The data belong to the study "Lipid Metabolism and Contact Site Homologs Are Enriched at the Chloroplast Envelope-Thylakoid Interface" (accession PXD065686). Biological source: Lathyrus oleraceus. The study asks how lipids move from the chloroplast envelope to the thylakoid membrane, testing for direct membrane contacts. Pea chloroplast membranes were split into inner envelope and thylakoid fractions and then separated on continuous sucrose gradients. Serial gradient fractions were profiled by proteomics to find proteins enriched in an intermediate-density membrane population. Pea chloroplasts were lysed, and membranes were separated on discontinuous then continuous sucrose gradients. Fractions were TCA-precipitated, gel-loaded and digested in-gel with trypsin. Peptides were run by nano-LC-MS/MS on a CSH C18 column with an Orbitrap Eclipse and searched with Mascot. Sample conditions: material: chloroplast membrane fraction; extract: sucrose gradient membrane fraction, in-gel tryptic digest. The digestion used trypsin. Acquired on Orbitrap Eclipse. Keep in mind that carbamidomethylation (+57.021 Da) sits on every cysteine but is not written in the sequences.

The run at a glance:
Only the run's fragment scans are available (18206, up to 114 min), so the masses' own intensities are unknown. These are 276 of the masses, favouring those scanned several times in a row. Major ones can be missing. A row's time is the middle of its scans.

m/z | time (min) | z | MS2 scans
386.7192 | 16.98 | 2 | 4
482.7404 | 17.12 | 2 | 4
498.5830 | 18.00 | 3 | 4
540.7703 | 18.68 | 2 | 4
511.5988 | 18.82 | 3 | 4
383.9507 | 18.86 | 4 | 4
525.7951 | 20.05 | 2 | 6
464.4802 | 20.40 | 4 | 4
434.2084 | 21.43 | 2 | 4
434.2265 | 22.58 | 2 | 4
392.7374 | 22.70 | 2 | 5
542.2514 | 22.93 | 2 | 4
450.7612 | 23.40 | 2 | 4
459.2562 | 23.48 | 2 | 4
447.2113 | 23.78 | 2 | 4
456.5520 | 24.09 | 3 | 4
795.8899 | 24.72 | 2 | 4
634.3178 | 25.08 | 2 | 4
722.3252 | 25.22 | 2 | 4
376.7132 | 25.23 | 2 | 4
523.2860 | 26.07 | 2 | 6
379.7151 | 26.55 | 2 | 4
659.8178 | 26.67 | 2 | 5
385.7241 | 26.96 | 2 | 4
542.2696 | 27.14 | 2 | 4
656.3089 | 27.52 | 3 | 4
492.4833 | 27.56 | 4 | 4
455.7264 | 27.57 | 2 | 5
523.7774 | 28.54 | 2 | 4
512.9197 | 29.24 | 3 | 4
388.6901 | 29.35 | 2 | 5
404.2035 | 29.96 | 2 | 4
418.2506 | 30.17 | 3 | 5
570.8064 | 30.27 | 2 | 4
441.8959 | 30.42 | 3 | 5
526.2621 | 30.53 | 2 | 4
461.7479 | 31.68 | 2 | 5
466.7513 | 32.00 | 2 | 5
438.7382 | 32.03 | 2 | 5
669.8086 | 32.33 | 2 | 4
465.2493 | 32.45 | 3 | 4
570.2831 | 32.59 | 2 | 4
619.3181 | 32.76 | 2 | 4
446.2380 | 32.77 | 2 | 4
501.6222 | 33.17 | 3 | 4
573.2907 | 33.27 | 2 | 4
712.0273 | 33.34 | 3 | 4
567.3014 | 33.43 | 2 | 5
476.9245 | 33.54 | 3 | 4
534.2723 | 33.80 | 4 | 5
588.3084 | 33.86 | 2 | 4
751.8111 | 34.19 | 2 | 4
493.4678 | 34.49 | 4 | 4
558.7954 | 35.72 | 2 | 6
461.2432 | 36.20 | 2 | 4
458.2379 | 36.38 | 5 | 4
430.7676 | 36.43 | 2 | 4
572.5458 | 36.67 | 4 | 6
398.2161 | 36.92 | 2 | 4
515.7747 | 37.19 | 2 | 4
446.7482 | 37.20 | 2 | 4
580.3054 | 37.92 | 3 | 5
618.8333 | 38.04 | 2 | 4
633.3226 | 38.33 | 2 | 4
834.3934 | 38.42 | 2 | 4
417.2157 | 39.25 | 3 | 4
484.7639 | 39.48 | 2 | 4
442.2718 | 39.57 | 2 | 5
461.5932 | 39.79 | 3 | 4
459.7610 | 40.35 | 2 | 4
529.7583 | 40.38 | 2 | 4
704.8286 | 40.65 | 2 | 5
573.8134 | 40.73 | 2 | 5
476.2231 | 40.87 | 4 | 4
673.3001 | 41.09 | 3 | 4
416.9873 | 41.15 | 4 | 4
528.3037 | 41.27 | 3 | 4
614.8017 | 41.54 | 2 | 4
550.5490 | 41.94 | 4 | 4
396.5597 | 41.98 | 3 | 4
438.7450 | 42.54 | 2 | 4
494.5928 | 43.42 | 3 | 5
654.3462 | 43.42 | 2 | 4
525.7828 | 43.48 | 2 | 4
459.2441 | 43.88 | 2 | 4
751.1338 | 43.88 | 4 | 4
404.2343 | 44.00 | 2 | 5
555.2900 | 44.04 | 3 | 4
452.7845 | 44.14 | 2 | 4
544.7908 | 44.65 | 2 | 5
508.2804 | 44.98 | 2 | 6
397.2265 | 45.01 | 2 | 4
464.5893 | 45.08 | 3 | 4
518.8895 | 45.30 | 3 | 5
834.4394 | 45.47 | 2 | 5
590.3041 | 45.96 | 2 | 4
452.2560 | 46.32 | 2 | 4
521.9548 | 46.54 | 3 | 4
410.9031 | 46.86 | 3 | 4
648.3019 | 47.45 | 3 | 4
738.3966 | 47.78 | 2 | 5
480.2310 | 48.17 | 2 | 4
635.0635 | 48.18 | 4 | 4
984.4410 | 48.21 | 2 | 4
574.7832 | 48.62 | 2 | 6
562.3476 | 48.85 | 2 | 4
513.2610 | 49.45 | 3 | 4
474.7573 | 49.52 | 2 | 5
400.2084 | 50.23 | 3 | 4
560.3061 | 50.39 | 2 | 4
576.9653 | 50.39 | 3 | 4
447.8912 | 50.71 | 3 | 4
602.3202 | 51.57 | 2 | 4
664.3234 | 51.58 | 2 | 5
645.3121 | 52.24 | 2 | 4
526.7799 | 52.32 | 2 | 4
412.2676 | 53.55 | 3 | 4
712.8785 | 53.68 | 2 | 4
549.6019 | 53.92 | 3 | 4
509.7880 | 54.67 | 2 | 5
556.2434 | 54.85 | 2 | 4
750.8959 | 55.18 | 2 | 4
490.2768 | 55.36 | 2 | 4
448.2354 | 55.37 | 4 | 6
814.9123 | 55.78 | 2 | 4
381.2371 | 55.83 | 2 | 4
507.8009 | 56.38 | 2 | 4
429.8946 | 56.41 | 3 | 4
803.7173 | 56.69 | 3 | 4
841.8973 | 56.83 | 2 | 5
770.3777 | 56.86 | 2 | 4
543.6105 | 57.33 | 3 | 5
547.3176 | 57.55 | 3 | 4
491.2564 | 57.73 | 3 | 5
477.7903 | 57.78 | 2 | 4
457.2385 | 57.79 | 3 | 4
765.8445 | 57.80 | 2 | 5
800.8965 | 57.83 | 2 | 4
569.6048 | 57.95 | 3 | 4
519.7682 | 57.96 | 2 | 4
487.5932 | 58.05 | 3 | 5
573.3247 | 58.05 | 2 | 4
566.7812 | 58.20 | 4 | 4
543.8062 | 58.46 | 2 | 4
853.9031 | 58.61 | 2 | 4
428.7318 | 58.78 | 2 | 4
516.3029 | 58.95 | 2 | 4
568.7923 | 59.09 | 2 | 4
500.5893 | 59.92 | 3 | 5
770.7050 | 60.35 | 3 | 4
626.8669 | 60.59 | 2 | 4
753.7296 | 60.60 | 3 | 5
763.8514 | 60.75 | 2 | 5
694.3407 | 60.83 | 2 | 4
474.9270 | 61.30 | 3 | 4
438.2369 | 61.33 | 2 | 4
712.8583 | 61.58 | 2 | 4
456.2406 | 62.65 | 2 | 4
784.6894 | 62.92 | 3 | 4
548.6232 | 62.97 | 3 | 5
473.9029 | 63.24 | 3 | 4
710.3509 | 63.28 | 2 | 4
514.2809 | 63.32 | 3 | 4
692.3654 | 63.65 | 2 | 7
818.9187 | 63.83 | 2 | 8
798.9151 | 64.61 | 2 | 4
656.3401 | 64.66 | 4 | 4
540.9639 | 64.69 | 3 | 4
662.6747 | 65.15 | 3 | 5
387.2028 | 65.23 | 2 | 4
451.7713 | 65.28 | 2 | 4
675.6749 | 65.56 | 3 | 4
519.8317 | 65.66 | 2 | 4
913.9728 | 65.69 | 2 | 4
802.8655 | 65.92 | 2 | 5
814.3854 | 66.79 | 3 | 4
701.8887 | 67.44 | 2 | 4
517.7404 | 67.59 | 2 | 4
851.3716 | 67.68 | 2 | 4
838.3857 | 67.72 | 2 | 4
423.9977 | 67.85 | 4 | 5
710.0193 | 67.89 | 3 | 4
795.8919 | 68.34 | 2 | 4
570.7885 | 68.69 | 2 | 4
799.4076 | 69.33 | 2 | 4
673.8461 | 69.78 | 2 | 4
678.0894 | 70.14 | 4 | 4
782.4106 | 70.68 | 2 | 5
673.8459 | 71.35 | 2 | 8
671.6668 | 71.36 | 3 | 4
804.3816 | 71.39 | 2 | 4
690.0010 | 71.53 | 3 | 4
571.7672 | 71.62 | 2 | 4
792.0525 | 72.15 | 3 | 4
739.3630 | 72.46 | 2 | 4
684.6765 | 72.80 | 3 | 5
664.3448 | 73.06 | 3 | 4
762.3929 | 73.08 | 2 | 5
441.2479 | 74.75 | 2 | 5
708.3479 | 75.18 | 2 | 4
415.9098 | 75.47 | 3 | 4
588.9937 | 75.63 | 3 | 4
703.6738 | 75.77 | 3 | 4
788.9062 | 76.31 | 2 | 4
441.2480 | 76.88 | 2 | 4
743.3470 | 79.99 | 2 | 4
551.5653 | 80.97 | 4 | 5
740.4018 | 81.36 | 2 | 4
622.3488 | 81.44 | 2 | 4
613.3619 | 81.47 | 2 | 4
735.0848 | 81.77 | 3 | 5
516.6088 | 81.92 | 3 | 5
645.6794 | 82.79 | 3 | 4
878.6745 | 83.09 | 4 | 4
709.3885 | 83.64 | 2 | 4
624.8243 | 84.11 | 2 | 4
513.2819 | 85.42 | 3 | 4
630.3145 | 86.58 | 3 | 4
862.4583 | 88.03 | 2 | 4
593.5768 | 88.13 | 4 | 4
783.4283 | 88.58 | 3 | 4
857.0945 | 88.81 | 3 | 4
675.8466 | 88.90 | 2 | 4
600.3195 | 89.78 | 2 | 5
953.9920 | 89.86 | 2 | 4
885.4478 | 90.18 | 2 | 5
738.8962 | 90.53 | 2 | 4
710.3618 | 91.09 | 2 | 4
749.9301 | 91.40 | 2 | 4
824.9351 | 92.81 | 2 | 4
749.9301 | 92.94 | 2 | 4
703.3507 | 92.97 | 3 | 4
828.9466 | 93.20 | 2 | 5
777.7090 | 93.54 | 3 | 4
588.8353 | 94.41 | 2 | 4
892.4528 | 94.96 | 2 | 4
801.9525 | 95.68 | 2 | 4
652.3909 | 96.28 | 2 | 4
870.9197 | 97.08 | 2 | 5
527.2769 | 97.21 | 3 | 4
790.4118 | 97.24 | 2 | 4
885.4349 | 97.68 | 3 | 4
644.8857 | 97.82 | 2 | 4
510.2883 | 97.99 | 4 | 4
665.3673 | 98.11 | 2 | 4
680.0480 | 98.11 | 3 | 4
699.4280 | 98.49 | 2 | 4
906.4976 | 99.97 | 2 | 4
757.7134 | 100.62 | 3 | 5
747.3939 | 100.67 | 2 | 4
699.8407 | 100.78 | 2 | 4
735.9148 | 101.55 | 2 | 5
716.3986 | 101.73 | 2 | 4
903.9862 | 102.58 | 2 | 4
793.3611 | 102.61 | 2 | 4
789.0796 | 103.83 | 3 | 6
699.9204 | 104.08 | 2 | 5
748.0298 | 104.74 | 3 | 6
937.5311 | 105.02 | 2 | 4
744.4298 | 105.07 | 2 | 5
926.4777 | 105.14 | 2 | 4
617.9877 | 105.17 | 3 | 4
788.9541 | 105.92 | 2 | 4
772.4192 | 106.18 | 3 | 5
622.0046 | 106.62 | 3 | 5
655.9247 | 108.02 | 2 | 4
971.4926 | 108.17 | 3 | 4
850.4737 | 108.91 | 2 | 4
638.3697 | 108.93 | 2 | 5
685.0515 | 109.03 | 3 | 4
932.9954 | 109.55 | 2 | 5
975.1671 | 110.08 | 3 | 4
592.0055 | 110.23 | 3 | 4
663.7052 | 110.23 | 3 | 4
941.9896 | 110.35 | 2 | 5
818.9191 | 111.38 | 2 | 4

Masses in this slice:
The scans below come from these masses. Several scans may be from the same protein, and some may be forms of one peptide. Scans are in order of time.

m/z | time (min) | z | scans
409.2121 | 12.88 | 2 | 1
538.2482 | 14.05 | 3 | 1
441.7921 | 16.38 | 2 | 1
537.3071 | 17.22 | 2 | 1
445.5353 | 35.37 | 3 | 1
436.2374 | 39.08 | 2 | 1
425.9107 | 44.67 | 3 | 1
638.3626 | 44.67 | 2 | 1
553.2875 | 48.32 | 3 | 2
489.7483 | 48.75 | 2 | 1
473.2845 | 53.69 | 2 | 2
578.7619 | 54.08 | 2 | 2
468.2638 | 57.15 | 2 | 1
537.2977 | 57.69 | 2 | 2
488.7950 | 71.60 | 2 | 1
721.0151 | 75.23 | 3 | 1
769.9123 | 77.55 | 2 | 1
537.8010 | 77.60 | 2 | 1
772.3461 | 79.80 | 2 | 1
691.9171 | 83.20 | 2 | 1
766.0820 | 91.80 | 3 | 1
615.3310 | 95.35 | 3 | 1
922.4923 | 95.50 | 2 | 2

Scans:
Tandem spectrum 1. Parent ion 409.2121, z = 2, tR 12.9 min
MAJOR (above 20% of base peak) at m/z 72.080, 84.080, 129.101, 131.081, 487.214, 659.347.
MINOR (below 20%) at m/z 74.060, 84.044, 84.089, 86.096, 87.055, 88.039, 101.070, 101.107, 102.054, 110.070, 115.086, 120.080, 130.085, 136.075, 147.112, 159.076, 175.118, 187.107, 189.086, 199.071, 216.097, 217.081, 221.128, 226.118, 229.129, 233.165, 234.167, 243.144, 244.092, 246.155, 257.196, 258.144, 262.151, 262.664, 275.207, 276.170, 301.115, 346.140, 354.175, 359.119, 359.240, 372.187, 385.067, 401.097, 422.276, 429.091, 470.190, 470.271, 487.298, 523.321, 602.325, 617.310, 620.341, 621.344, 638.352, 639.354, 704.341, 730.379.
Peptide candidates:
- SAGDQLAR - 0.99
Source protein: Peptidase S49 domain-containing protein (KIW84_010733, A0A9D4YPC1)
Fragment annotation:
m/z 175.118: y1
m/z 246.155: y2
m/z 359.240: y3
m/z 487.298: y4
m/z 602.325: y5
m/z 659.347: y6
m/z 730.379: y7
m/z 159.076: b2
m/z 216.097: b3
m/z 229.129: y2-NH3
m/z 470.271: y4-NH3
m/z 131.081: a2
m/z 244.092: internal-AGD
m/z 301.115: internal-GDQ
m/z 84.044: immonium Q-NH3
m/z 86.096: immonium L/I
m/z 88.039: immonium D
m/z 101.070: immonium Q
Probable second peptide in the scan: KNEDVDTFKK, charge 3, m/z 408.55; its peaks: y1 147.112, b2 243.144, y2 275.207, b3 372.187, y3 422.276, b4 487.214, y4 523.321, y5 638.352

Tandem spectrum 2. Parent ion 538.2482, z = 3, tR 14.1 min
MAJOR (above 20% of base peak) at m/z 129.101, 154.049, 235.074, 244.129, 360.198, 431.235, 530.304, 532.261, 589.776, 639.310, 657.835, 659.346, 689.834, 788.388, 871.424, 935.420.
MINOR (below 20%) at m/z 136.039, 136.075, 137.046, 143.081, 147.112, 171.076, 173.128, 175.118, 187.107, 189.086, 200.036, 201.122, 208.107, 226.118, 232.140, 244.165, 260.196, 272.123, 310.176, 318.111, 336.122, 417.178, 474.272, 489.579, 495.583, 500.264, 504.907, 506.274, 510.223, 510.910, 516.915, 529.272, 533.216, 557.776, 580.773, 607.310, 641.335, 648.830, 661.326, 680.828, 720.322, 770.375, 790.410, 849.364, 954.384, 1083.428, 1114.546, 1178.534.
Peptide candidates:
- SM[+15.9949]TVDKM[+15.9949]EEVAQGR - 0.99
Source protein: Peptidase S49 domain-containing protein (KIW84_010733, A0A9D4YPC1)
Fragment annotation:
m/z 175.118: y1
m/z 232.140: y2
m/z 360.198: y3
m/z 431.235: y4
m/z 530.304: y5
m/z 659.346: y6
m/z 788.388: y7
m/z 935.420: y8
m/z 532.261: y9++
m/z 1178.534: y10
m/z 589.776: y10++
m/z 639.310: y11++
m/z 689.834: y12++
m/z 235.074: b2
m/z 336.122: b3
m/z 954.384: b8
m/z 1083.428: b9
m/z 641.335: y6-H2O
m/z 770.375: y7-H2O
m/z 871.424: y8-CH4SO
m/z 500.264: y9-CH4SO++
m/z 1114.546: y10-CH4SO
m/z 557.776: y10-CH4SO++
m/z 580.773: y10-H2O++
m/z 607.310: y11-CH4SO++
m/z 657.835: y12-CH4SO++
m/z 680.828: y12-H2O++
m/z 171.076: b2-CH4SO
m/z 272.123: b3-CH4SO
m/z 318.111: b3-H2O
m/z 417.178: b4-H2O
m/z 533.216: b9-H2O++
m/z 516.915: precursor-CH4SO+++
m/z 173.128: internal-TV-CO
m/z 201.122: internal-TV
m/z 244.129: internal-DK

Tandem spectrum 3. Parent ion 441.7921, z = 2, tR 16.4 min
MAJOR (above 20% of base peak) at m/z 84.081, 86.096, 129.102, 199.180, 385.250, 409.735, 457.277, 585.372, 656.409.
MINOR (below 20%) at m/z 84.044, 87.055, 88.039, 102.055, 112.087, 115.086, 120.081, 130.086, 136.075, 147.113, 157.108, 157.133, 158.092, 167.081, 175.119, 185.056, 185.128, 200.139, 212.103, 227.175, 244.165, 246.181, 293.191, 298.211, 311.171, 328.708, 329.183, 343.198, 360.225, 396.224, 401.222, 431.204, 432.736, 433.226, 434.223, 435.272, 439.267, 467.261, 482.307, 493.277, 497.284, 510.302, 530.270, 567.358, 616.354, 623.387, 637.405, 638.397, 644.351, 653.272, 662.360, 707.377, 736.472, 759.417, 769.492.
Peptide candidates:
- LLAKPNVK - 0.99
Source protein: Thiamine thiazole synthase, chloroplastic (THI1, A0A9D4WFD5)
Fragment annotation:
m/z 147.113: y1
m/z 246.181: y2
m/z 360.225: y3
m/z 457.277: y4
m/z 585.372: y5
m/z 293.191: y5++
m/z 656.409: y6
m/z 328.708: y6++
m/z 769.492: y7
m/z 385.250: y7++
m/z 227.175: b2
m/z 298.211: b3
m/z 637.405: b6
m/z 736.472: b7
m/z 129.102: y1-H2O
m/z 130.086: y1-NH3
m/z 343.198: y3-NH3
m/z 439.267: y4-H2O
m/z 199.180: a2
m/z 157.133: internal-LA-CO
m/z 185.128: internal-LA
m/z 200.139: internal-AK
m/z 212.103: internal-PN
m/z 311.171: internal-PNV
m/z 84.081: immonium K-NH3
m/z 86.096: immonium L/I
m/z 87.055: immonium N

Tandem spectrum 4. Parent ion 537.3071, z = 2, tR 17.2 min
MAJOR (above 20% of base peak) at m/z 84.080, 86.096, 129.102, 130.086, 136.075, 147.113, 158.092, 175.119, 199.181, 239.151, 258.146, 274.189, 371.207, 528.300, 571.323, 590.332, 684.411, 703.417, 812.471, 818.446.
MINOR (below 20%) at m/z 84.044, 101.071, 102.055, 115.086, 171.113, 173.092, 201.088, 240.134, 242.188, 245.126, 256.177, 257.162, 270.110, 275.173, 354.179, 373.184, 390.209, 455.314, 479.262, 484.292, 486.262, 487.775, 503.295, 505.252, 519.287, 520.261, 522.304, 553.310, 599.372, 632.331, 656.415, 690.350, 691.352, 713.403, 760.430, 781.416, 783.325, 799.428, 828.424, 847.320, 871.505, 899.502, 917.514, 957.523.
Peptide candidates:
- VRDISIQSR - 0.99
Source protein: DNA gyrase subunit A, chloroplastic/mitochondrial (KIW84_061240, A0A9D4W3W8)
Fragment annotation:
m/z 175.119: y1
m/z 390.209: y3
m/z 503.295: y4
m/z 590.332: y5
m/z 703.417: y6
m/z 818.446: y7
m/z 487.775: y8++
m/z 256.177: b2
m/z 371.207: b3
m/z 484.292: b4
m/z 571.323: b5
m/z 684.411: b6
m/z 812.471: b7
m/z 899.502: b8
m/z 158.092: y1-NH3
m/z 245.126: y2-NH3
m/z 373.184: y3-NH3
m/z 957.523: y8-NH3
m/z 479.262: y8-NH3++
m/z 239.151: b2-NH3
m/z 354.179: b3-NH3
m/z 553.310: b5-H2O
m/z 656.415: a6
m/z 871.505: a8
m/z 528.300: precursor-H2O++
m/z 84.044: immonium Q-NH3
m/z 86.096: immonium L/I
m/z 101.071: immonium Q

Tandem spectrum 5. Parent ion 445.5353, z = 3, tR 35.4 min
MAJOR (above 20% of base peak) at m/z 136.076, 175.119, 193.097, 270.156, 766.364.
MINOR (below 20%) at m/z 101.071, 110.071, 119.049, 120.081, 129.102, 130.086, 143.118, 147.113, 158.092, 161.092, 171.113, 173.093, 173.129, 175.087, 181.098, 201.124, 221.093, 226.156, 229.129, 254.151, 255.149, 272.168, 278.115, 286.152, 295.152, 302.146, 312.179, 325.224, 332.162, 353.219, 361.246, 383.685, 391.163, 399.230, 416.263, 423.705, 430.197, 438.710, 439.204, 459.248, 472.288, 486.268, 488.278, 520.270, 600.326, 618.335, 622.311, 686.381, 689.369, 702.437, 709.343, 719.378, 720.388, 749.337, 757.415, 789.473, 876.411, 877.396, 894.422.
Peptide candidates:
- GYGYQGSYFHR - 0.99
Source protein: Peptidyl-prolyl cis-trans isomerase (KIW84_064279, A0A9D4WB51)
Fragment annotation:
m/z 175.119: y1
m/z 312.179: y2
m/z 459.248: y3
m/z 622.311: y4
m/z 709.343: y5
m/z 766.364: y6
m/z 383.685: y6++
m/z 894.422: y7
m/z 221.093: b2
m/z 278.115: b3
m/z 158.092: y1-NH3
m/z 295.152: y2-NH3
m/z 749.337: y6-NH3
m/z 876.411: y7-H2O
m/z 877.396: y7-NH3
m/z 438.710: y7-H2O++
m/z 439.204: y7-NH3++
m/z 193.097: a2
m/z 101.071: immonium Q
m/z 110.071: immonium H
m/z 120.081: immonium F
m/z 136.076: immonium Y

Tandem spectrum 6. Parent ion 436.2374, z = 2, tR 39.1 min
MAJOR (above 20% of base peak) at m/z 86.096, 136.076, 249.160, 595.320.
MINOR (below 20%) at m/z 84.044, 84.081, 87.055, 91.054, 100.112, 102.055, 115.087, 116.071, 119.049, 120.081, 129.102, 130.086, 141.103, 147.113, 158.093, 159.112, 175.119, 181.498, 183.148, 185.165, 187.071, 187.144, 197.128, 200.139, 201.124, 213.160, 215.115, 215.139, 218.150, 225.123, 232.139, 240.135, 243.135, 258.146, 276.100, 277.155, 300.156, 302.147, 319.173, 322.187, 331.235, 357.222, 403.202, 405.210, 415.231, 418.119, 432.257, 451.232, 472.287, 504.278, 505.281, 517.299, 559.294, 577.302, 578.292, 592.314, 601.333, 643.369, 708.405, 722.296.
Peptide candidates:
- YLYLSGR - 0.99
Source protein: Acyl-[acyl-carrier-protein] desaturase (KIW84_073101, A0A9D4ZWV4)
Fragment annotation:
m/z 175.119: y1
m/z 232.139: y2
m/z 319.173: y3
m/z 432.257: y4
m/z 595.320: y5
m/z 708.405: y6
m/z 277.155: b2
m/z 158.093: y1-NH3
m/z 215.115: y2-NH3
m/z 302.147: y3-NH3
m/z 415.231: y4-NH3
m/z 578.292: y5-NH3
m/z 249.160: a2
m/z 201.124: internal-LS
m/z 240.135: internal-LSG-H2O
m/z 258.146: internal-LSG
m/z 86.096: immonium L/I
m/z 136.076: immonium Y

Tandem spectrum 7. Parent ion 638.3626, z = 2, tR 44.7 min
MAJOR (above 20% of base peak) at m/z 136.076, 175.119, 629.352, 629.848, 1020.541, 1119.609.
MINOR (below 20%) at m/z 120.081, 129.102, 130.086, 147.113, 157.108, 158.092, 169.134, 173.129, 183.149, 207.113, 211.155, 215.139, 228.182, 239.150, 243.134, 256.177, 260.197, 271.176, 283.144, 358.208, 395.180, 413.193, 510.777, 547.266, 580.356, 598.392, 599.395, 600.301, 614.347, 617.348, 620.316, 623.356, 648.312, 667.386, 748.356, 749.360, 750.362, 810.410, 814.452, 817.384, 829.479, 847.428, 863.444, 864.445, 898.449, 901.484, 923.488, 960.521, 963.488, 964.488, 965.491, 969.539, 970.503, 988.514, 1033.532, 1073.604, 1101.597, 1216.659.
Peptide candidates:
- RVPLNSFSSIR - 0.99
Source protein: DNA gyrase subunit A, chloroplastic/mitochondrial (KIW84_061240, A0A9D4W3W8)
Fragment annotation:
m/z 175.119: y1
m/z 810.410: y7
m/z 923.488: y8
m/z 1020.541: y9
m/z 510.777: y9++
m/z 1119.609: y10
m/z 256.177: b2
m/z 580.356: b5
m/z 667.386: b6
m/z 814.452: b7
m/z 901.484: b8
m/z 988.514: b9
m/z 1101.597: b10
m/z 157.108: y1-H2O
m/z 158.092: y1-NH3
m/z 271.176: y2-NH3
m/z 358.208: y3-NH3
m/z 239.150: b2-NH3
m/z 970.503: b9-H2O
m/z 228.182: a2
m/z 960.521: a9
m/z 1073.604: a10
m/z 629.352: precursor-H2O++
m/z 629.848: precursor-NH3++
m/z 120.081: immonium F

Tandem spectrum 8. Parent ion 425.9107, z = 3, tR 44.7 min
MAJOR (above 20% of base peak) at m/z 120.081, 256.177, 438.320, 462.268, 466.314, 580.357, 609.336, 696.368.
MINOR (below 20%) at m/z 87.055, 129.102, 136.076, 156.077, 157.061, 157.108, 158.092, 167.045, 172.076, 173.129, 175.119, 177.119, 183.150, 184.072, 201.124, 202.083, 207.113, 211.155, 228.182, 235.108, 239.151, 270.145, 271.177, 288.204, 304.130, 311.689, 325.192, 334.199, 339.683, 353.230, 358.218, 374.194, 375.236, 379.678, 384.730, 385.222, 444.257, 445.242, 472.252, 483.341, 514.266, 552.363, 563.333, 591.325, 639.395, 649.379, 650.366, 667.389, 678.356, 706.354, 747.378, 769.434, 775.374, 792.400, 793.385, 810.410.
The same neutral mass as scan 7, at another charge and at about the same time. The peaks in common include scan 7's b2, b5, b6, y1 and y7.
Peptide candidates:
- RVPLNSFSSIR - 0.99
Source protein: DNA gyrase subunit A, chloroplastic/mitochondrial (KIW84_061240, A0A9D4W3W8)
Fragment annotation:
m/z 175.119: y1
m/z 288.204: y2
m/z 375.236: y3
m/z 462.268: y4
m/z 609.336: y5
m/z 696.368: y6
m/z 810.410: y7
m/z 256.177: b2
m/z 353.230: b3
m/z 177.119: b3++
m/z 466.314: b4
m/z 580.357: b5
m/z 667.389: b6
m/z 334.199: b6++
m/z 157.108: y1-H2O
m/z 158.092: y1-NH3
m/z 271.177: y2-NH3
m/z 444.257: y4-H2O
m/z 445.242: y4-NH3
m/z 591.325: y5-H2O
m/z 678.356: y6-H2O
m/z 339.683: y6-H2O++
m/z 792.400: y7-H2O
m/z 793.385: y7-NH3
m/z 239.151: b2-NH3
m/z 120.081: b2-NH3++
m/z 563.333: b5-NH3
m/z 649.379: b6-H2O
m/z 650.366: b6-NH3
m/z 325.192: b6-H2O++
m/z 228.182: a2
m/z 438.320: a4
m/z 552.363: a5
m/z 639.395: a6
m/z 173.129: internal-SI-CO
m/z 184.072: internal-NS-H2O
m/z 201.124: internal-SI
m/z 202.083: internal-NS
m/z 207.113: internal-SF-CO
m/z 235.108: internal-SF
m/z 87.055: immonium N

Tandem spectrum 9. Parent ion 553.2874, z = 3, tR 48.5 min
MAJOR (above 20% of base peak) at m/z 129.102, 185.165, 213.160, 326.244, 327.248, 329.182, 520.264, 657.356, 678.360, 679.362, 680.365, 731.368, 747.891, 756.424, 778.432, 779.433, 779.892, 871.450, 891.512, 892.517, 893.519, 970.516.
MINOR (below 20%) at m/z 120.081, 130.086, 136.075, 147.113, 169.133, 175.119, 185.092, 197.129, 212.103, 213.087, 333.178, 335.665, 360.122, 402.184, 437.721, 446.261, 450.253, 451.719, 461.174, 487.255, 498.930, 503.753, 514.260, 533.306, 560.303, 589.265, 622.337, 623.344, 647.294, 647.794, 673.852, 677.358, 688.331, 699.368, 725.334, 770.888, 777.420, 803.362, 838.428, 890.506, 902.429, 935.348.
Peptide candidates:
- VPDM[+15.9949]TKVDVPNLGEK - 0.99
Source protein: Uncharacterized protein (KIW84_052904, A0A9D4WRB0)
Fragment annotation:
m/z 147.113: y1
m/z 333.178: y3
m/z 446.261: y4
m/z 560.303: y5
m/z 657.356: y6
m/z 329.182: y6++
m/z 756.424: y7
m/z 871.450: y8
m/z 970.516: y9
m/z 673.852: y12++
m/z 731.368: y13++
m/z 779.892: y14++
m/z 520.264: y14+++
m/z 197.129: b2
m/z 688.331: b6
m/z 902.429: b8
m/z 451.719: b8++
m/z 129.102: y1-H2O
m/z 130.086: y1-NH3
m/z 699.368: y13-CH4SO++
m/z 747.891: y14-CH4SO++
m/z 770.888: y14-H2O++
m/z 335.665: b6-H2O++
m/z 838.428: b8-CH4SO
m/z 169.133: a2
m/z 360.122: internal-PDM[+15.9949]
m/z 589.265: internal-PDM[+15.9949]TK

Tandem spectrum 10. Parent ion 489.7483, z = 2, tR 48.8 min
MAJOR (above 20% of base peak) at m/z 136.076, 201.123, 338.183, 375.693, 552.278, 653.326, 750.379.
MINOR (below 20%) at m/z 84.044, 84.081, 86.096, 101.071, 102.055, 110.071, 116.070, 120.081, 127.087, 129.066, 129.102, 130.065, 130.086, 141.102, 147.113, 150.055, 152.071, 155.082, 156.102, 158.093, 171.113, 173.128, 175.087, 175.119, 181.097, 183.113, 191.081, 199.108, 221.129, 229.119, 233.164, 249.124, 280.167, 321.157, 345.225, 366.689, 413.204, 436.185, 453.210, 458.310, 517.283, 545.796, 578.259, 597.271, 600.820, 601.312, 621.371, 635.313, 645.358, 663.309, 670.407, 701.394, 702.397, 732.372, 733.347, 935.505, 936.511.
Peptide candidates:
- DLPTVDYR - 0.99
Source protein: Peptidase S49 domain-containing protein (KIW84_010733, A0A9D4YPC1)
Fragment annotation:
m/z 175.119: y1
m/z 338.183: y2
m/z 453.210: y3
m/z 552.278: y4
m/z 653.326: y5
m/z 750.379: y6
m/z 375.693: y6++
m/z 229.119: b2
m/z 158.093: y1-NH3
m/z 321.157: y2-NH3
m/z 436.185: y3-NH3
m/z 635.313: y5-H2O
m/z 732.372: y6-H2O
m/z 733.347: y6-NH3
m/z 366.689: y6-H2O++
m/z 201.123: a2
m/z 171.113: internal-PT-CO
m/z 181.097: internal-PT-H2O
m/z 199.108: internal-PT
m/z 413.204: internal-PTVD
m/z 86.096: immonium L/I
m/z 136.076: immonium Y

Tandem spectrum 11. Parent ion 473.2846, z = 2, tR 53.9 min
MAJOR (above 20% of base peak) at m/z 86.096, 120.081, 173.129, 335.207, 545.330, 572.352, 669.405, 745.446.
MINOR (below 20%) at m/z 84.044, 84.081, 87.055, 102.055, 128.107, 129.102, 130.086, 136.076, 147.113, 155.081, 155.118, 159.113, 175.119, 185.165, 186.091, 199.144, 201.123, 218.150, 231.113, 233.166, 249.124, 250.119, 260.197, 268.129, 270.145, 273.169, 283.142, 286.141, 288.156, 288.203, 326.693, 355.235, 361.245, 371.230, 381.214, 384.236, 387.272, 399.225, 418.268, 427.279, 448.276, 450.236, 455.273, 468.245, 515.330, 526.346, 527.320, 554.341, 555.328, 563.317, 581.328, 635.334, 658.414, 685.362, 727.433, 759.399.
Peptide candidates:
- SLSLPSTIK - 0.99
Source protein: Uncharacterized protein (KIW84_052904, A0A9D4WRB0)
Fragment annotation:
m/z 147.113: y1
m/z 260.197: y2
m/z 361.245: y3
m/z 448.276: y4
m/z 545.330: y5
m/z 273.169: y5++
m/z 658.414: y6
m/z 745.446: y7
m/z 201.123: b2
m/z 288.156: b3
m/z 129.102: y1-H2O
m/z 130.086: y1-NH3
m/z 527.320: y5-H2O
m/z 727.433: y7-H2O
m/z 270.145: b3-H2O
m/z 173.129: a2
m/z 268.129: internal-PST-H2O
m/z 286.141: internal-PST
m/z 399.225: internal-LPST
m/z 84.081: immonium K-NH3
m/z 86.096: immonium L/I

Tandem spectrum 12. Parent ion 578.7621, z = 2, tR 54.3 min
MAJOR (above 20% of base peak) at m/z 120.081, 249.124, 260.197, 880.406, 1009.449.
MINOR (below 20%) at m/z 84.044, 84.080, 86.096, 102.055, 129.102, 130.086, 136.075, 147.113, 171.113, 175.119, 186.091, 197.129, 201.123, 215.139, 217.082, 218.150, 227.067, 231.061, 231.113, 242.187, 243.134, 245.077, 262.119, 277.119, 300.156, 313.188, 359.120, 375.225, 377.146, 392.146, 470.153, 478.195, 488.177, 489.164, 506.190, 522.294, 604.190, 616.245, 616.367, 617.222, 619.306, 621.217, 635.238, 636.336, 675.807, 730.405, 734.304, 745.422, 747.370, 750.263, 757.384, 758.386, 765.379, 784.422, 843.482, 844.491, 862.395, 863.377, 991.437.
Peptide candidates:
- FEDENFDLK - 0.99
Source protein: Peptidyl-prolyl cis-trans isomerase (KIW84_064279, A0A9D4WB51)
Fragment annotation:
m/z 147.113: y1
m/z 260.197: y2
m/z 375.225: y3
m/z 522.294: y4
m/z 636.336: y5
m/z 765.379: y6
m/z 880.406: y7
m/z 1009.449: y8
m/z 277.119: b2
m/z 392.146: b3
m/z 635.238: b5
m/z 129.102: y1-H2O
m/z 130.086: y1-NH3
m/z 242.187: y2-H2O
m/z 619.306: y5-NH3
m/z 747.370: y6-H2O
m/z 862.395: y7-H2O
m/z 863.377: y7-NH3
m/z 991.437: y8-H2O
m/z 617.222: b5-H2O
m/z 249.124: a2
m/z 217.082: internal-ED-CO
m/z 227.067: internal-ED-H2O
m/z 245.077: internal-ED
m/z 262.119: internal-NF
m/z 359.120: internal-DEN
m/z 377.146: internal-NFD
m/z 506.190: internal-DENF
m/z 84.044: immonium E-H2O
m/z 84.080: immonium K-NH3
m/z 86.096: immonium L/I
m/z 102.055: immonium E
m/z 120.081: immonium F

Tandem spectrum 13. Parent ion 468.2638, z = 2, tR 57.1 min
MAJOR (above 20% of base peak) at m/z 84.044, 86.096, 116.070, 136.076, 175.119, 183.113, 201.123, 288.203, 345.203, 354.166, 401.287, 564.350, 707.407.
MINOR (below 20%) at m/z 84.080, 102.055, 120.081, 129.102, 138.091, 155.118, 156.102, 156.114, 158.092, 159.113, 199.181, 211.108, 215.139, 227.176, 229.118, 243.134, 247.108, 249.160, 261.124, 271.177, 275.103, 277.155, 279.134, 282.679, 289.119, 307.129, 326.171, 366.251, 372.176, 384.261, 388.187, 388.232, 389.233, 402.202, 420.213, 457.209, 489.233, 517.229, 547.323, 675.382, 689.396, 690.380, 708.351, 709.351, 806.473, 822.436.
Peptide candidates: unknown

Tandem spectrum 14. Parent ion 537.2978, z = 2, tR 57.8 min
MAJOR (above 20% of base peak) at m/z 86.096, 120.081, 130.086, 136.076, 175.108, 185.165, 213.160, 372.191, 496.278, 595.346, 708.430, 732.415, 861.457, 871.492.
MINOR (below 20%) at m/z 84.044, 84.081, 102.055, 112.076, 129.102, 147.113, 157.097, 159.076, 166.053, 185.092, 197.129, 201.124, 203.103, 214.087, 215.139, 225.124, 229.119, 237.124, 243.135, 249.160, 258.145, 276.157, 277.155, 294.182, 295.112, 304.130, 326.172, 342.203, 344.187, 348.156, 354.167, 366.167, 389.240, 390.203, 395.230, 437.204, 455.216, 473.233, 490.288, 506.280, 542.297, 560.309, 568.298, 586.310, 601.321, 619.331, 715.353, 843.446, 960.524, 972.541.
Peptide candidates:
- TTYLVTTFK - 0.99
Source protein: Protein vte6 (KIW84_056537, A0A9D4WYK1)
Fragment annotation:
m/z 147.113: y1
m/z 294.182: y2
m/z 395.230: y3
m/z 496.278: y4
m/z 595.346: y5
m/z 708.430: y6
m/z 871.492: y7
m/z 972.541: y8
m/z 203.103: b2
m/z 366.167: b3
m/z 129.102: y1-H2O
m/z 130.086: y1-NH3
m/z 277.155: y2-NH3
m/z 185.092: b2-H2O
m/z 348.156: b3-H2O
m/z 560.309: b5-H2O
m/z 175.108: a2
m/z 185.165: internal-LV-CO
m/z 201.124: internal-VT
m/z 213.160: internal-LV
m/z 84.081: immonium K-NH3
m/z 86.096: immonium L/I
m/z 120.081: immonium F
m/z 136.076: immonium Y

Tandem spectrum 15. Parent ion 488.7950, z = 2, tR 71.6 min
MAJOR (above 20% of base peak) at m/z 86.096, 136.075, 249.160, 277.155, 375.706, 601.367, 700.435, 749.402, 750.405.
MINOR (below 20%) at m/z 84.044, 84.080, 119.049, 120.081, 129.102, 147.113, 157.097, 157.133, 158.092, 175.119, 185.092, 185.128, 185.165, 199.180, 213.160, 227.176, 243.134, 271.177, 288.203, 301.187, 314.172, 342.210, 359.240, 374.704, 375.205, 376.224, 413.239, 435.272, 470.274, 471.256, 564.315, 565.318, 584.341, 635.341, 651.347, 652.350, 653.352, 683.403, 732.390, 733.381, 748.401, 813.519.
Peptide candidates:
- YLVIEALR - 0.99
Source protein: Magnesium-chelatase subunit ChlD, chloroplastic (CHLD, O22437)
Fragment annotation:
m/z 175.119: y1
m/z 288.203: y2
m/z 359.240: y3
m/z 601.367: y5
m/z 301.187: y5++
m/z 700.435: y6
m/z 813.519: y7
m/z 277.155: b2
m/z 376.224: b3
m/z 158.092: y1-NH3
m/z 271.177: y2-NH3
m/z 342.210: y3-NH3
m/z 470.274: y4-H2O
m/z 471.256: y4-NH3
m/z 584.341: y5-NH3
m/z 683.403: y6-NH3
m/z 249.160: a2
m/z 157.133: internal-AL-CO
m/z 185.128: internal-AL
m/z 185.165: internal-LV-CO
m/z 213.160: internal-LV
m/z 243.134: internal-IE
m/z 314.172: internal-IEA
m/z 413.239: internal-VIEA
m/z 84.044: immonium E-H2O
m/z 86.096: immonium L/I
m/z 136.075: immonium Y

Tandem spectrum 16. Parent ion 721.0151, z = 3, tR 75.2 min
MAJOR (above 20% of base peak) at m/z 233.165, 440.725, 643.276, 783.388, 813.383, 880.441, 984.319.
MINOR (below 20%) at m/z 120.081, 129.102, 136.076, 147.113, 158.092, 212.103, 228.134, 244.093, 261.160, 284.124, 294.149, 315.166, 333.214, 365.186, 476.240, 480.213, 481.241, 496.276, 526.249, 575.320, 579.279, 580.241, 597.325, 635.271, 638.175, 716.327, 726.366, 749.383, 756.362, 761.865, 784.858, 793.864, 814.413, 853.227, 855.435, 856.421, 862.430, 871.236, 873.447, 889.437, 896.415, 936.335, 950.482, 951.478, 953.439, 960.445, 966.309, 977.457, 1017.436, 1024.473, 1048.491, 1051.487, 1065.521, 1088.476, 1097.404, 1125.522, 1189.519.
Peptide candidates:
- LFINSPGGSVTAGM[+15.9949]GIYDAM[+15.9949]K - 0.99
Source protein: ATP-dependent Clp protease proteolytic subunit (KIW84_033205, A0A9D5AZM9)
Fragment annotation:
m/z 147.113: y1
m/z 294.149: y2
m/z 365.186: y3
m/z 480.213: y4
m/z 643.276: y5
m/z 756.362: y6
m/z 813.383: y7
m/z 1017.436: y9
m/z 1088.476: y10
m/z 1189.519: y11
m/z 793.864: y16++
m/z 1024.473: y20++
m/z 261.160: b2
m/z 575.320: b5
m/z 873.447: b9
m/z 129.102: y1-H2O
m/z 579.279: y5-CH4SO
m/z 749.383: y7-CH4SO
m/z 896.415: y8-CH4SO
m/z 953.439: y9-CH4SO
m/z 1125.522: y11-CH4SO
m/z 761.865: y16-CH4SO++
m/z 784.858: y16-H2O++
m/z 855.435: b9-H2O
m/z 856.421: b9-NH3
m/z 233.165: a2
m/z 212.103: internal-PGG
m/z 315.166: internal-INS
m/z 120.081: immonium F
m/z 136.076: immonium Y

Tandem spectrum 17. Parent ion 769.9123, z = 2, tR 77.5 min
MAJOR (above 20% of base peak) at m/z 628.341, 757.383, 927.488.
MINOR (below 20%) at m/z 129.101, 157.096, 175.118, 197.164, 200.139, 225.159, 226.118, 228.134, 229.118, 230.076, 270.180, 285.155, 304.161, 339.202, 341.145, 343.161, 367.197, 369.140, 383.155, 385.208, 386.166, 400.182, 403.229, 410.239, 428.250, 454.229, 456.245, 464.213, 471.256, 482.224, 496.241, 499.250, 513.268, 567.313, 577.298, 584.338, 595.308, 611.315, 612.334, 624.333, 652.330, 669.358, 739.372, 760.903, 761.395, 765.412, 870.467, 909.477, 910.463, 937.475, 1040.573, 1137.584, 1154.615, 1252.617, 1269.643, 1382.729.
Peptide candidates:
- GVLDNIGIEPQVER - 0.99
Source protein: Peptidase S49 domain-containing protein (KIW84_010733, A0A9D4YPC1)
Fragment annotation:
m/z 175.118: y1
m/z 304.161: y2
m/z 403.229: y3
m/z 628.341: y5
m/z 757.383: y6
m/z 870.467: y7
m/z 927.488: y8
m/z 1040.573: y9
m/z 1154.615: y10
m/z 1269.643: y11
m/z 1382.729: y12
m/z 157.096: b2
m/z 270.180: b3
m/z 385.208: b4
m/z 499.250: b5
m/z 612.334: b6
m/z 669.358: b7
m/z 611.315: y5-NH3
m/z 739.372: y6-H2O
m/z 909.477: y8-H2O
m/z 910.463: y8-NH3
m/z 1137.584: y10-NH3
m/z 1252.617: y11-NH3
m/z 367.197: b4-H2O
m/z 482.224: b5-NH3
m/z 595.308: b6-NH3
m/z 652.330: b7-NH3
m/z 765.412: b8-NH3
m/z 129.101: a2
m/z 471.256: a5
m/z 584.338: a6
m/z 760.903: precursor-H2O++
m/z 761.395: precursor-NH3++
m/z 200.139: internal-NI-CO
m/z 226.118: internal-PQ
m/z 228.134: internal-NI
m/z 229.118: internal-LD
m/z 230.076: internal-DN
m/z 285.155: internal-NIG
m/z 343.161: internal-LDN
m/z 400.182: internal-DNIG
m/z 454.229: internal-EPQV
m/z 456.245: internal-LDNI

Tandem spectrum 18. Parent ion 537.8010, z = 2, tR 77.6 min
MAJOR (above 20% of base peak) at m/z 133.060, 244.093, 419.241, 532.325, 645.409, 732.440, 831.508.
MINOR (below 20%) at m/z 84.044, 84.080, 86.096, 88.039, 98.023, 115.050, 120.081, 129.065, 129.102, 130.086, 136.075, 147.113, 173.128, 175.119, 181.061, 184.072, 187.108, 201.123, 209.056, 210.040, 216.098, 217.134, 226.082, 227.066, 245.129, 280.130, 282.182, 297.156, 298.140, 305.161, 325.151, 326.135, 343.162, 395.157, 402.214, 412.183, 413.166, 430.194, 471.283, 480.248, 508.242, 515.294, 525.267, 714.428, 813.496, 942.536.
Peptide candidates:
- DQVSIIPFR - 0.99
Source protein: Magnesium-chelatase subunit ChlD, chloroplastic (CHLD, O22437)
Fragment annotation:
m/z 175.119: y1
m/z 419.241: y3
m/z 532.325: y4
m/z 645.409: y5
m/z 732.440: y6
m/z 831.508: y7
m/z 244.093: b2
m/z 343.162: b3
m/z 430.194: b4
m/z 305.161: y2-NH3
m/z 402.214: y3-NH3
m/z 515.294: y4-NH3
m/z 714.428: y6-H2O
m/z 813.496: y7-H2O
m/z 942.536: y8-NH3
m/z 471.283: y8-H2O++
m/z 226.082: b2-H2O
m/z 227.066: b2-NH3
m/z 325.151: b3-H2O
m/z 326.135: b3-NH3
m/z 412.183: b4-H2O
m/z 413.166: b4-NH3
m/z 525.267: b5-H2O
m/z 88.039: a1
m/z 216.098: a2
m/z 173.128: internal-SI-CO
m/z 187.108: internal-VS
m/z 201.123: internal-SI
m/z 217.134: internal-PF-CO
m/z 245.129: internal-PF
m/z 84.044: immonium Q-NH3
m/z 86.096: immonium L/I
m/z 120.081: immonium F

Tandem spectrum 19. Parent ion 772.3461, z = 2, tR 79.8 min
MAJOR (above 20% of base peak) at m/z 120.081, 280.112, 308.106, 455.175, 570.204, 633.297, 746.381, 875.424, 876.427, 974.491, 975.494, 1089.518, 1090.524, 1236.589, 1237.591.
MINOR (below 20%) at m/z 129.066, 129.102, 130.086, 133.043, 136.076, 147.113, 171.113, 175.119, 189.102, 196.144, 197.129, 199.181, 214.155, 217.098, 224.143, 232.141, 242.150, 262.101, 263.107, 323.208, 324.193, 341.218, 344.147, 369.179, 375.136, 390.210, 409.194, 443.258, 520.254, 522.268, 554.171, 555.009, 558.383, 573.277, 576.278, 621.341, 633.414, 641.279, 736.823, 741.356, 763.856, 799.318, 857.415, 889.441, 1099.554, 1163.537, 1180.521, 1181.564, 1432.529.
Peptide candidates:
- CFFDVEIGGESAGR - 0.99
Source protein: Peptidyl-prolyl cis-trans isomerase (KIW84_064279, A0A9D4WB51)
Fragment annotation:
m/z 175.119: y1
m/z 232.141: y2
m/z 390.210: y4
m/z 576.278: y6
m/z 633.297: y7
m/z 746.381: y8
m/z 875.424: y9
m/z 974.491: y10
m/z 1089.518: y11
m/z 1236.589: y12
m/z 308.106: b2
m/z 455.175: b3
m/z 570.204: b4
m/z 857.415: y9-H2O
m/z 133.043: a1
m/z 280.112: a2
m/z 129.066: internal-AG
m/z 171.113: internal-IG
m/z 344.147: internal-DVE
m/z 120.081: immonium F
m/z 876.427: y9 M+1

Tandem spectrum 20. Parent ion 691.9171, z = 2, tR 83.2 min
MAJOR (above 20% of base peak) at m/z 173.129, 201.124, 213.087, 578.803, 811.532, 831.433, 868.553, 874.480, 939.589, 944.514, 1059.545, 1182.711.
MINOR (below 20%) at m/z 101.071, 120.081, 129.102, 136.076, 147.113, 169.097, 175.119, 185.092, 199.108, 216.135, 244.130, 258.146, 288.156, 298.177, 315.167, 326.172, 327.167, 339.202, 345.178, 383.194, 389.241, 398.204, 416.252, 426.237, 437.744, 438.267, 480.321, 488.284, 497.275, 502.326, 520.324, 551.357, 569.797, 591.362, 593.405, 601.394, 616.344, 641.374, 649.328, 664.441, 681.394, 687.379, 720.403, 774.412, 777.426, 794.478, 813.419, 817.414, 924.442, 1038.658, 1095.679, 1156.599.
Peptide candidates:
- TVSGVAGPLVILEK - 0.99
Source protein: Vacuolar proton pump subunit B (KIW84_066255, A0A9D4WFA1)
Fragment annotation:
m/z 147.113: y1
m/z 389.241: y3
m/z 502.326: y4
m/z 601.394: y5
m/z 811.532: y7
m/z 868.553: y8
m/z 939.589: y9
m/z 1038.658: y10
m/z 1095.679: y11
m/z 1182.711: y12
m/z 201.124: b2
m/z 288.156: b3
m/z 345.178: b4
m/z 129.102: y1-H2O
m/z 258.146: y2-H2O
m/z 327.167: b4-H2O
m/z 426.237: b5-H2O
m/z 497.275: b6-H2O
m/z 173.129: a2
m/z 244.130: internal-VSG
m/z 315.167: internal-SGVA
m/z 339.202: internal-AGPL

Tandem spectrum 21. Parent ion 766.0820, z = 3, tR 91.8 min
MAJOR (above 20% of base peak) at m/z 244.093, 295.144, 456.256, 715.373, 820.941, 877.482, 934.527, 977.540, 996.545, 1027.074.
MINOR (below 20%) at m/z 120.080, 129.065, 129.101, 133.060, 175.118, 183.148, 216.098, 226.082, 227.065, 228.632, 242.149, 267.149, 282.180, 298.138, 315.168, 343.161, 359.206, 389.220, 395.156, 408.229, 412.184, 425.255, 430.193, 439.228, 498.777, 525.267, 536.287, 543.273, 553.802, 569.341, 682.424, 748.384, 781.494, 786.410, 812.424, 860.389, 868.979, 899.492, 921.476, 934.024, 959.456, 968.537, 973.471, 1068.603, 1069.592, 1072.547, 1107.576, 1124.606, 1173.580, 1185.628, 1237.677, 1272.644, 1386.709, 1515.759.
Against scan 18, this peptide measures about 1221.64 Da heavier. Recurring here: that scan's b2, b3, b4 and y1.
Peptide candidates:
- DQVSIIPFRGDSAEVLLPPSR - 0.99
Source protein: Magnesium-chelatase subunit ChlD, chloroplastic (CHLD, O22437)
Fragment annotation:
m/z 175.118: y1
m/z 359.206: y3
m/z 456.256: y4
m/z 228.632: y4++
m/z 569.341: y5
m/z 682.424: y6
m/z 781.494: y7
m/z 1068.603: y10
m/z 820.941: y15++
m/z 877.482: y16++
m/z 934.024: y17++
m/z 977.540: y18++
m/z 1027.074: y19++
m/z 244.093: b2
m/z 343.161: b3
m/z 430.193: b4
m/z 543.273: b5
m/z 1386.709: b13
m/z 439.228: y4-NH3
m/z 812.424: y15-NH3++
m/z 968.537: y18-H2O++
m/z 226.082: b2-H2O
m/z 227.065: b2-NH3
m/z 412.184: b4-H2O
m/z 525.267: b5-H2O
m/z 216.098: a2
m/z 315.168: a3
m/z 120.080: immonium F
m/z 934.527: y17++ M+1
Probable second peptide in the scan: FFIQPLAPTEAAAR, charge 2, m/z 766.42; its peaks: b2 295.144, b3 408.229, b4 536.287, y7 715.373, y8 786.410, y9 899.492, y10 996.545, y11 1124.606

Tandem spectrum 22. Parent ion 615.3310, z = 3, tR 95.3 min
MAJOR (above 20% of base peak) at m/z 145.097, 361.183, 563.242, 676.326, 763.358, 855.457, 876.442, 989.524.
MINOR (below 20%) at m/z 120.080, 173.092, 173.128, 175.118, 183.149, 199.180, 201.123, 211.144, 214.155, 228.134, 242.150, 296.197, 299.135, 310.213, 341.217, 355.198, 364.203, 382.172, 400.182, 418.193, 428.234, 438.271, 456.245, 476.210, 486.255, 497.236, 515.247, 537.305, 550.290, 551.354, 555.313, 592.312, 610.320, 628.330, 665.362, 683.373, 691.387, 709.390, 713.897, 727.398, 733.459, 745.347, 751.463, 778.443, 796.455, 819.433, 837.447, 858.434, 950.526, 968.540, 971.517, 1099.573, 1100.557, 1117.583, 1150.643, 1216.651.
Peptide candidates:
- TASGTPLVQILSLSDGER - 0.99
Source protein: DNA gyrase subunit A, chloroplastic/mitochondrial (KIW84_061240, A0A9D4W3W8)
Fragment annotation:
m/z 175.118: y1
m/z 361.183: y3
m/z 476.210: y4
m/z 563.242: y5
m/z 676.326: y6
m/z 763.358: y7
m/z 876.442: y8
m/z 989.524: y9
m/z 1117.583: y10
m/z 1216.651: y11
m/z 713.897: y13++
m/z 173.092: b2
m/z 418.193: b5
m/z 515.247: b6
m/z 628.330: b7
m/z 727.398: b8
m/z 855.457: b9
m/z 968.540: b10
m/z 745.347: y7-H2O
m/z 858.434: y8-H2O
m/z 971.517: y9-H2O
m/z 1099.573: y10-H2O
m/z 1100.557: y10-NH3
m/z 550.290: y10-H2O++
m/z 299.135: b4-H2O
m/z 400.182: b5-H2O
m/z 497.236: b6-H2O
m/z 610.320: b7-H2O
m/z 709.390: b8-H2O
m/z 837.447: b9-H2O
m/z 950.526: b10-H2O
m/z 1150.643: b12-H2O
m/z 145.097: a2
m/z 173.128: internal-LS-CO
m/z 183.149: internal-PL-CO
m/z 201.123: internal-LS
m/z 211.144: internal-PL
m/z 214.155: internal-QI-CO
m/z 228.134: internal-VQ
m/z 242.150: internal-QI
m/z 310.213: internal-PLV
m/z 341.217: internal-LVQ
m/z 438.271: internal-PLVQ
m/z 551.354: internal-PLVQI

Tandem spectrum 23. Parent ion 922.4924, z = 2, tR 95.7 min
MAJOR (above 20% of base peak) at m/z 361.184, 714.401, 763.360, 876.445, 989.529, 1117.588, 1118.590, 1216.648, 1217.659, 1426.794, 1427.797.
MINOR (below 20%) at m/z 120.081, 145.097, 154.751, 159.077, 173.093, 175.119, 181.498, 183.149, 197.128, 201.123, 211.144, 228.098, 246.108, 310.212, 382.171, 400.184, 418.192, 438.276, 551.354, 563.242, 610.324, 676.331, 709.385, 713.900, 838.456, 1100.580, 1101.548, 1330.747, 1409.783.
The same neutral mass as scan 22, at another charge and at about the same time. Recurring here: scan 22's y5, y6, y7, y8, y9, y10, y11 and y13++.
Peptide candidates:
- TASGTPLVQILSLSDGER - 0.99
Source protein: DNA gyrase subunit A, chloroplastic/mitochondrial (KIW84_061240, A0A9D4W3W8)
Fragment annotation:
m/z 175.119: y1
m/z 361.184: y3
m/z 563.242: y5
m/z 676.331: y6
m/z 763.360: y7
m/z 876.445: y8
m/z 989.529: y9
m/z 1117.588: y10
m/z 1216.648: y11
m/z 1426.794: y13
m/z 713.900: y13++
m/z 173.093: b2
m/z 418.192: b5
m/z 400.184: b5-H2O
m/z 610.324: b7-H2O
m/z 709.385: b8-H2O
m/z 145.097: a2
m/z 159.077: internal-AS
m/z 183.149: internal-PL-CO
m/z 201.123: internal-LS
m/z 211.144: internal-PL
m/z 228.098: internal-SGT-H2O
m/z 246.108: internal-SGT
m/z 310.212: internal-PLV
m/z 438.276: internal-PLVQ
m/z 551.354: internal-PLVQI
m/z 1217.659: y11 M+1

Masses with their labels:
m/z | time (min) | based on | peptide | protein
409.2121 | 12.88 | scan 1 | SAGDQLAR | Peptidase S49 domain-containing protein (A0A9D4YPC1)
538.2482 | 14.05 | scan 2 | SM[+15.9949]TVDKM[+15.9949]EEVAQGR | Peptidase S49 domain-containing protein (A0A9D4YPC1)
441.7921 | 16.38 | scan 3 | LLAKPNVK | THI1
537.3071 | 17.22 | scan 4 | VRDISIQSR | DNA gyrase subunit A, chloroplastic/mitochondrial (A0A9D4W3W8)
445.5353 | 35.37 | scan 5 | GYGYQGSYFHR | Peptidyl-prolyl cis-trans isomerase (A0A9D4WB51)
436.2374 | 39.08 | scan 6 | YLYLSGR | Acyl-[acyl-carrier-protein] desaturase (A0A9D4ZWV4)
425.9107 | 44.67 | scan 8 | RVPLNSFSSIR | DNA gyrase subunit A, chloroplastic/mitochondrial (A0A9D4W3W8)
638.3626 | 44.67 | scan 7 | RVPLNSFSSIR | DNA gyrase subunit A, chloroplastic/mitochondrial (A0A9D4W3W8)
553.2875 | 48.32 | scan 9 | VPDM[+15.9949]TKVDVPNLGEK | Uncharacterized protein (A0A9D4WRB0)
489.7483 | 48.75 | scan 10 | DLPTVDYR | Peptidase S49 domain-containing protein (A0A9D4YPC1)
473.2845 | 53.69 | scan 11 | SLSLPSTIK | Uncharacterized protein (A0A9D4WRB0)
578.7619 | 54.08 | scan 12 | FEDENFDLK | Peptidyl-prolyl cis-trans isomerase (A0A9D4WB51)
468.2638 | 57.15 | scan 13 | unlabelled | -
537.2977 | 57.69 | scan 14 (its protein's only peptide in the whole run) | TTYLVTTFK | Protein vte6 (A0A9D4WYK1) (rests on one peptide)
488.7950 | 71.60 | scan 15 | YLVIEALR | CHLD
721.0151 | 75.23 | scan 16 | LFINSPGGSVTAGM[+15.9949]GIYDAM[+15.9949]K | ATP-dependent Clp protease proteolytic subunit (A0A9D5AZM9)
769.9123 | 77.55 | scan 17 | GVLDNIGIEPQVER | Peptidase S49 domain-containing protein (A0A9D4YPC1)
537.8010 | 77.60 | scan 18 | DQVSIIPFR | CHLD
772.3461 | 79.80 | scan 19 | CFFDVEIGGESAGR | Peptidyl-prolyl cis-trans isomerase (A0A9D4WB51)
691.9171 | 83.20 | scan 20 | TVSGVAGPLVILEK | Vacuolar proton pump subunit B (A0A9D4WFA1)
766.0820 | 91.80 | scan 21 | DQVSIIPFRGDSAEVLLPPSR | CHLD
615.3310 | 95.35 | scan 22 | TASGTPLVQILSLSDGER | DNA gyrase subunit A, chloroplastic/mitochondrial (A0A9D4W3W8)
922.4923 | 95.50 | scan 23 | TASGTPLVQILSLSDGER | DNA gyrase subunit A, chloroplastic/mitochondrial (A0A9D4W3W8)

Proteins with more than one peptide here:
- Scans 1, 2, 10 and 17: 4 peptides of Peptidase S49 domain-containing protein (KIW84_010733, A0A9D4YPC1). These scans cover residues 247-260, 266-273, 354-361 and 554-567 of its 680 residues.
- Scans 4, 7, 8, 22 and 23: 3 peptides of DNA gyrase subunit A, chloroplastic/mitochondrial (KIW84_061240, A0A9D4W3W8). These scans cover residues 672-689, 716-726 and 896-904 of its 942 residues.
- Scans 5, 12 and 19: 3 peptides of Peptidyl-prolyl cis-trans isomerase (KIW84_064279, A0A9D4WB51). These scans cover residues 83-96, 122-132 and 160-168 of its 247 residues.
- Scans 9 and 11: 2 peptides of Uncharacterized protein (KIW84_052904, A0A9D4WRB0). These scans cover residues 172-195 of its 195 residues.
- Scans 15, 18 and 21: 3 peptides of Magnesium-chelatase subunit ChlD, chloroplastic (CHLD, O22437). These scans cover residues 340-347 and 586-606 of its 754 residues.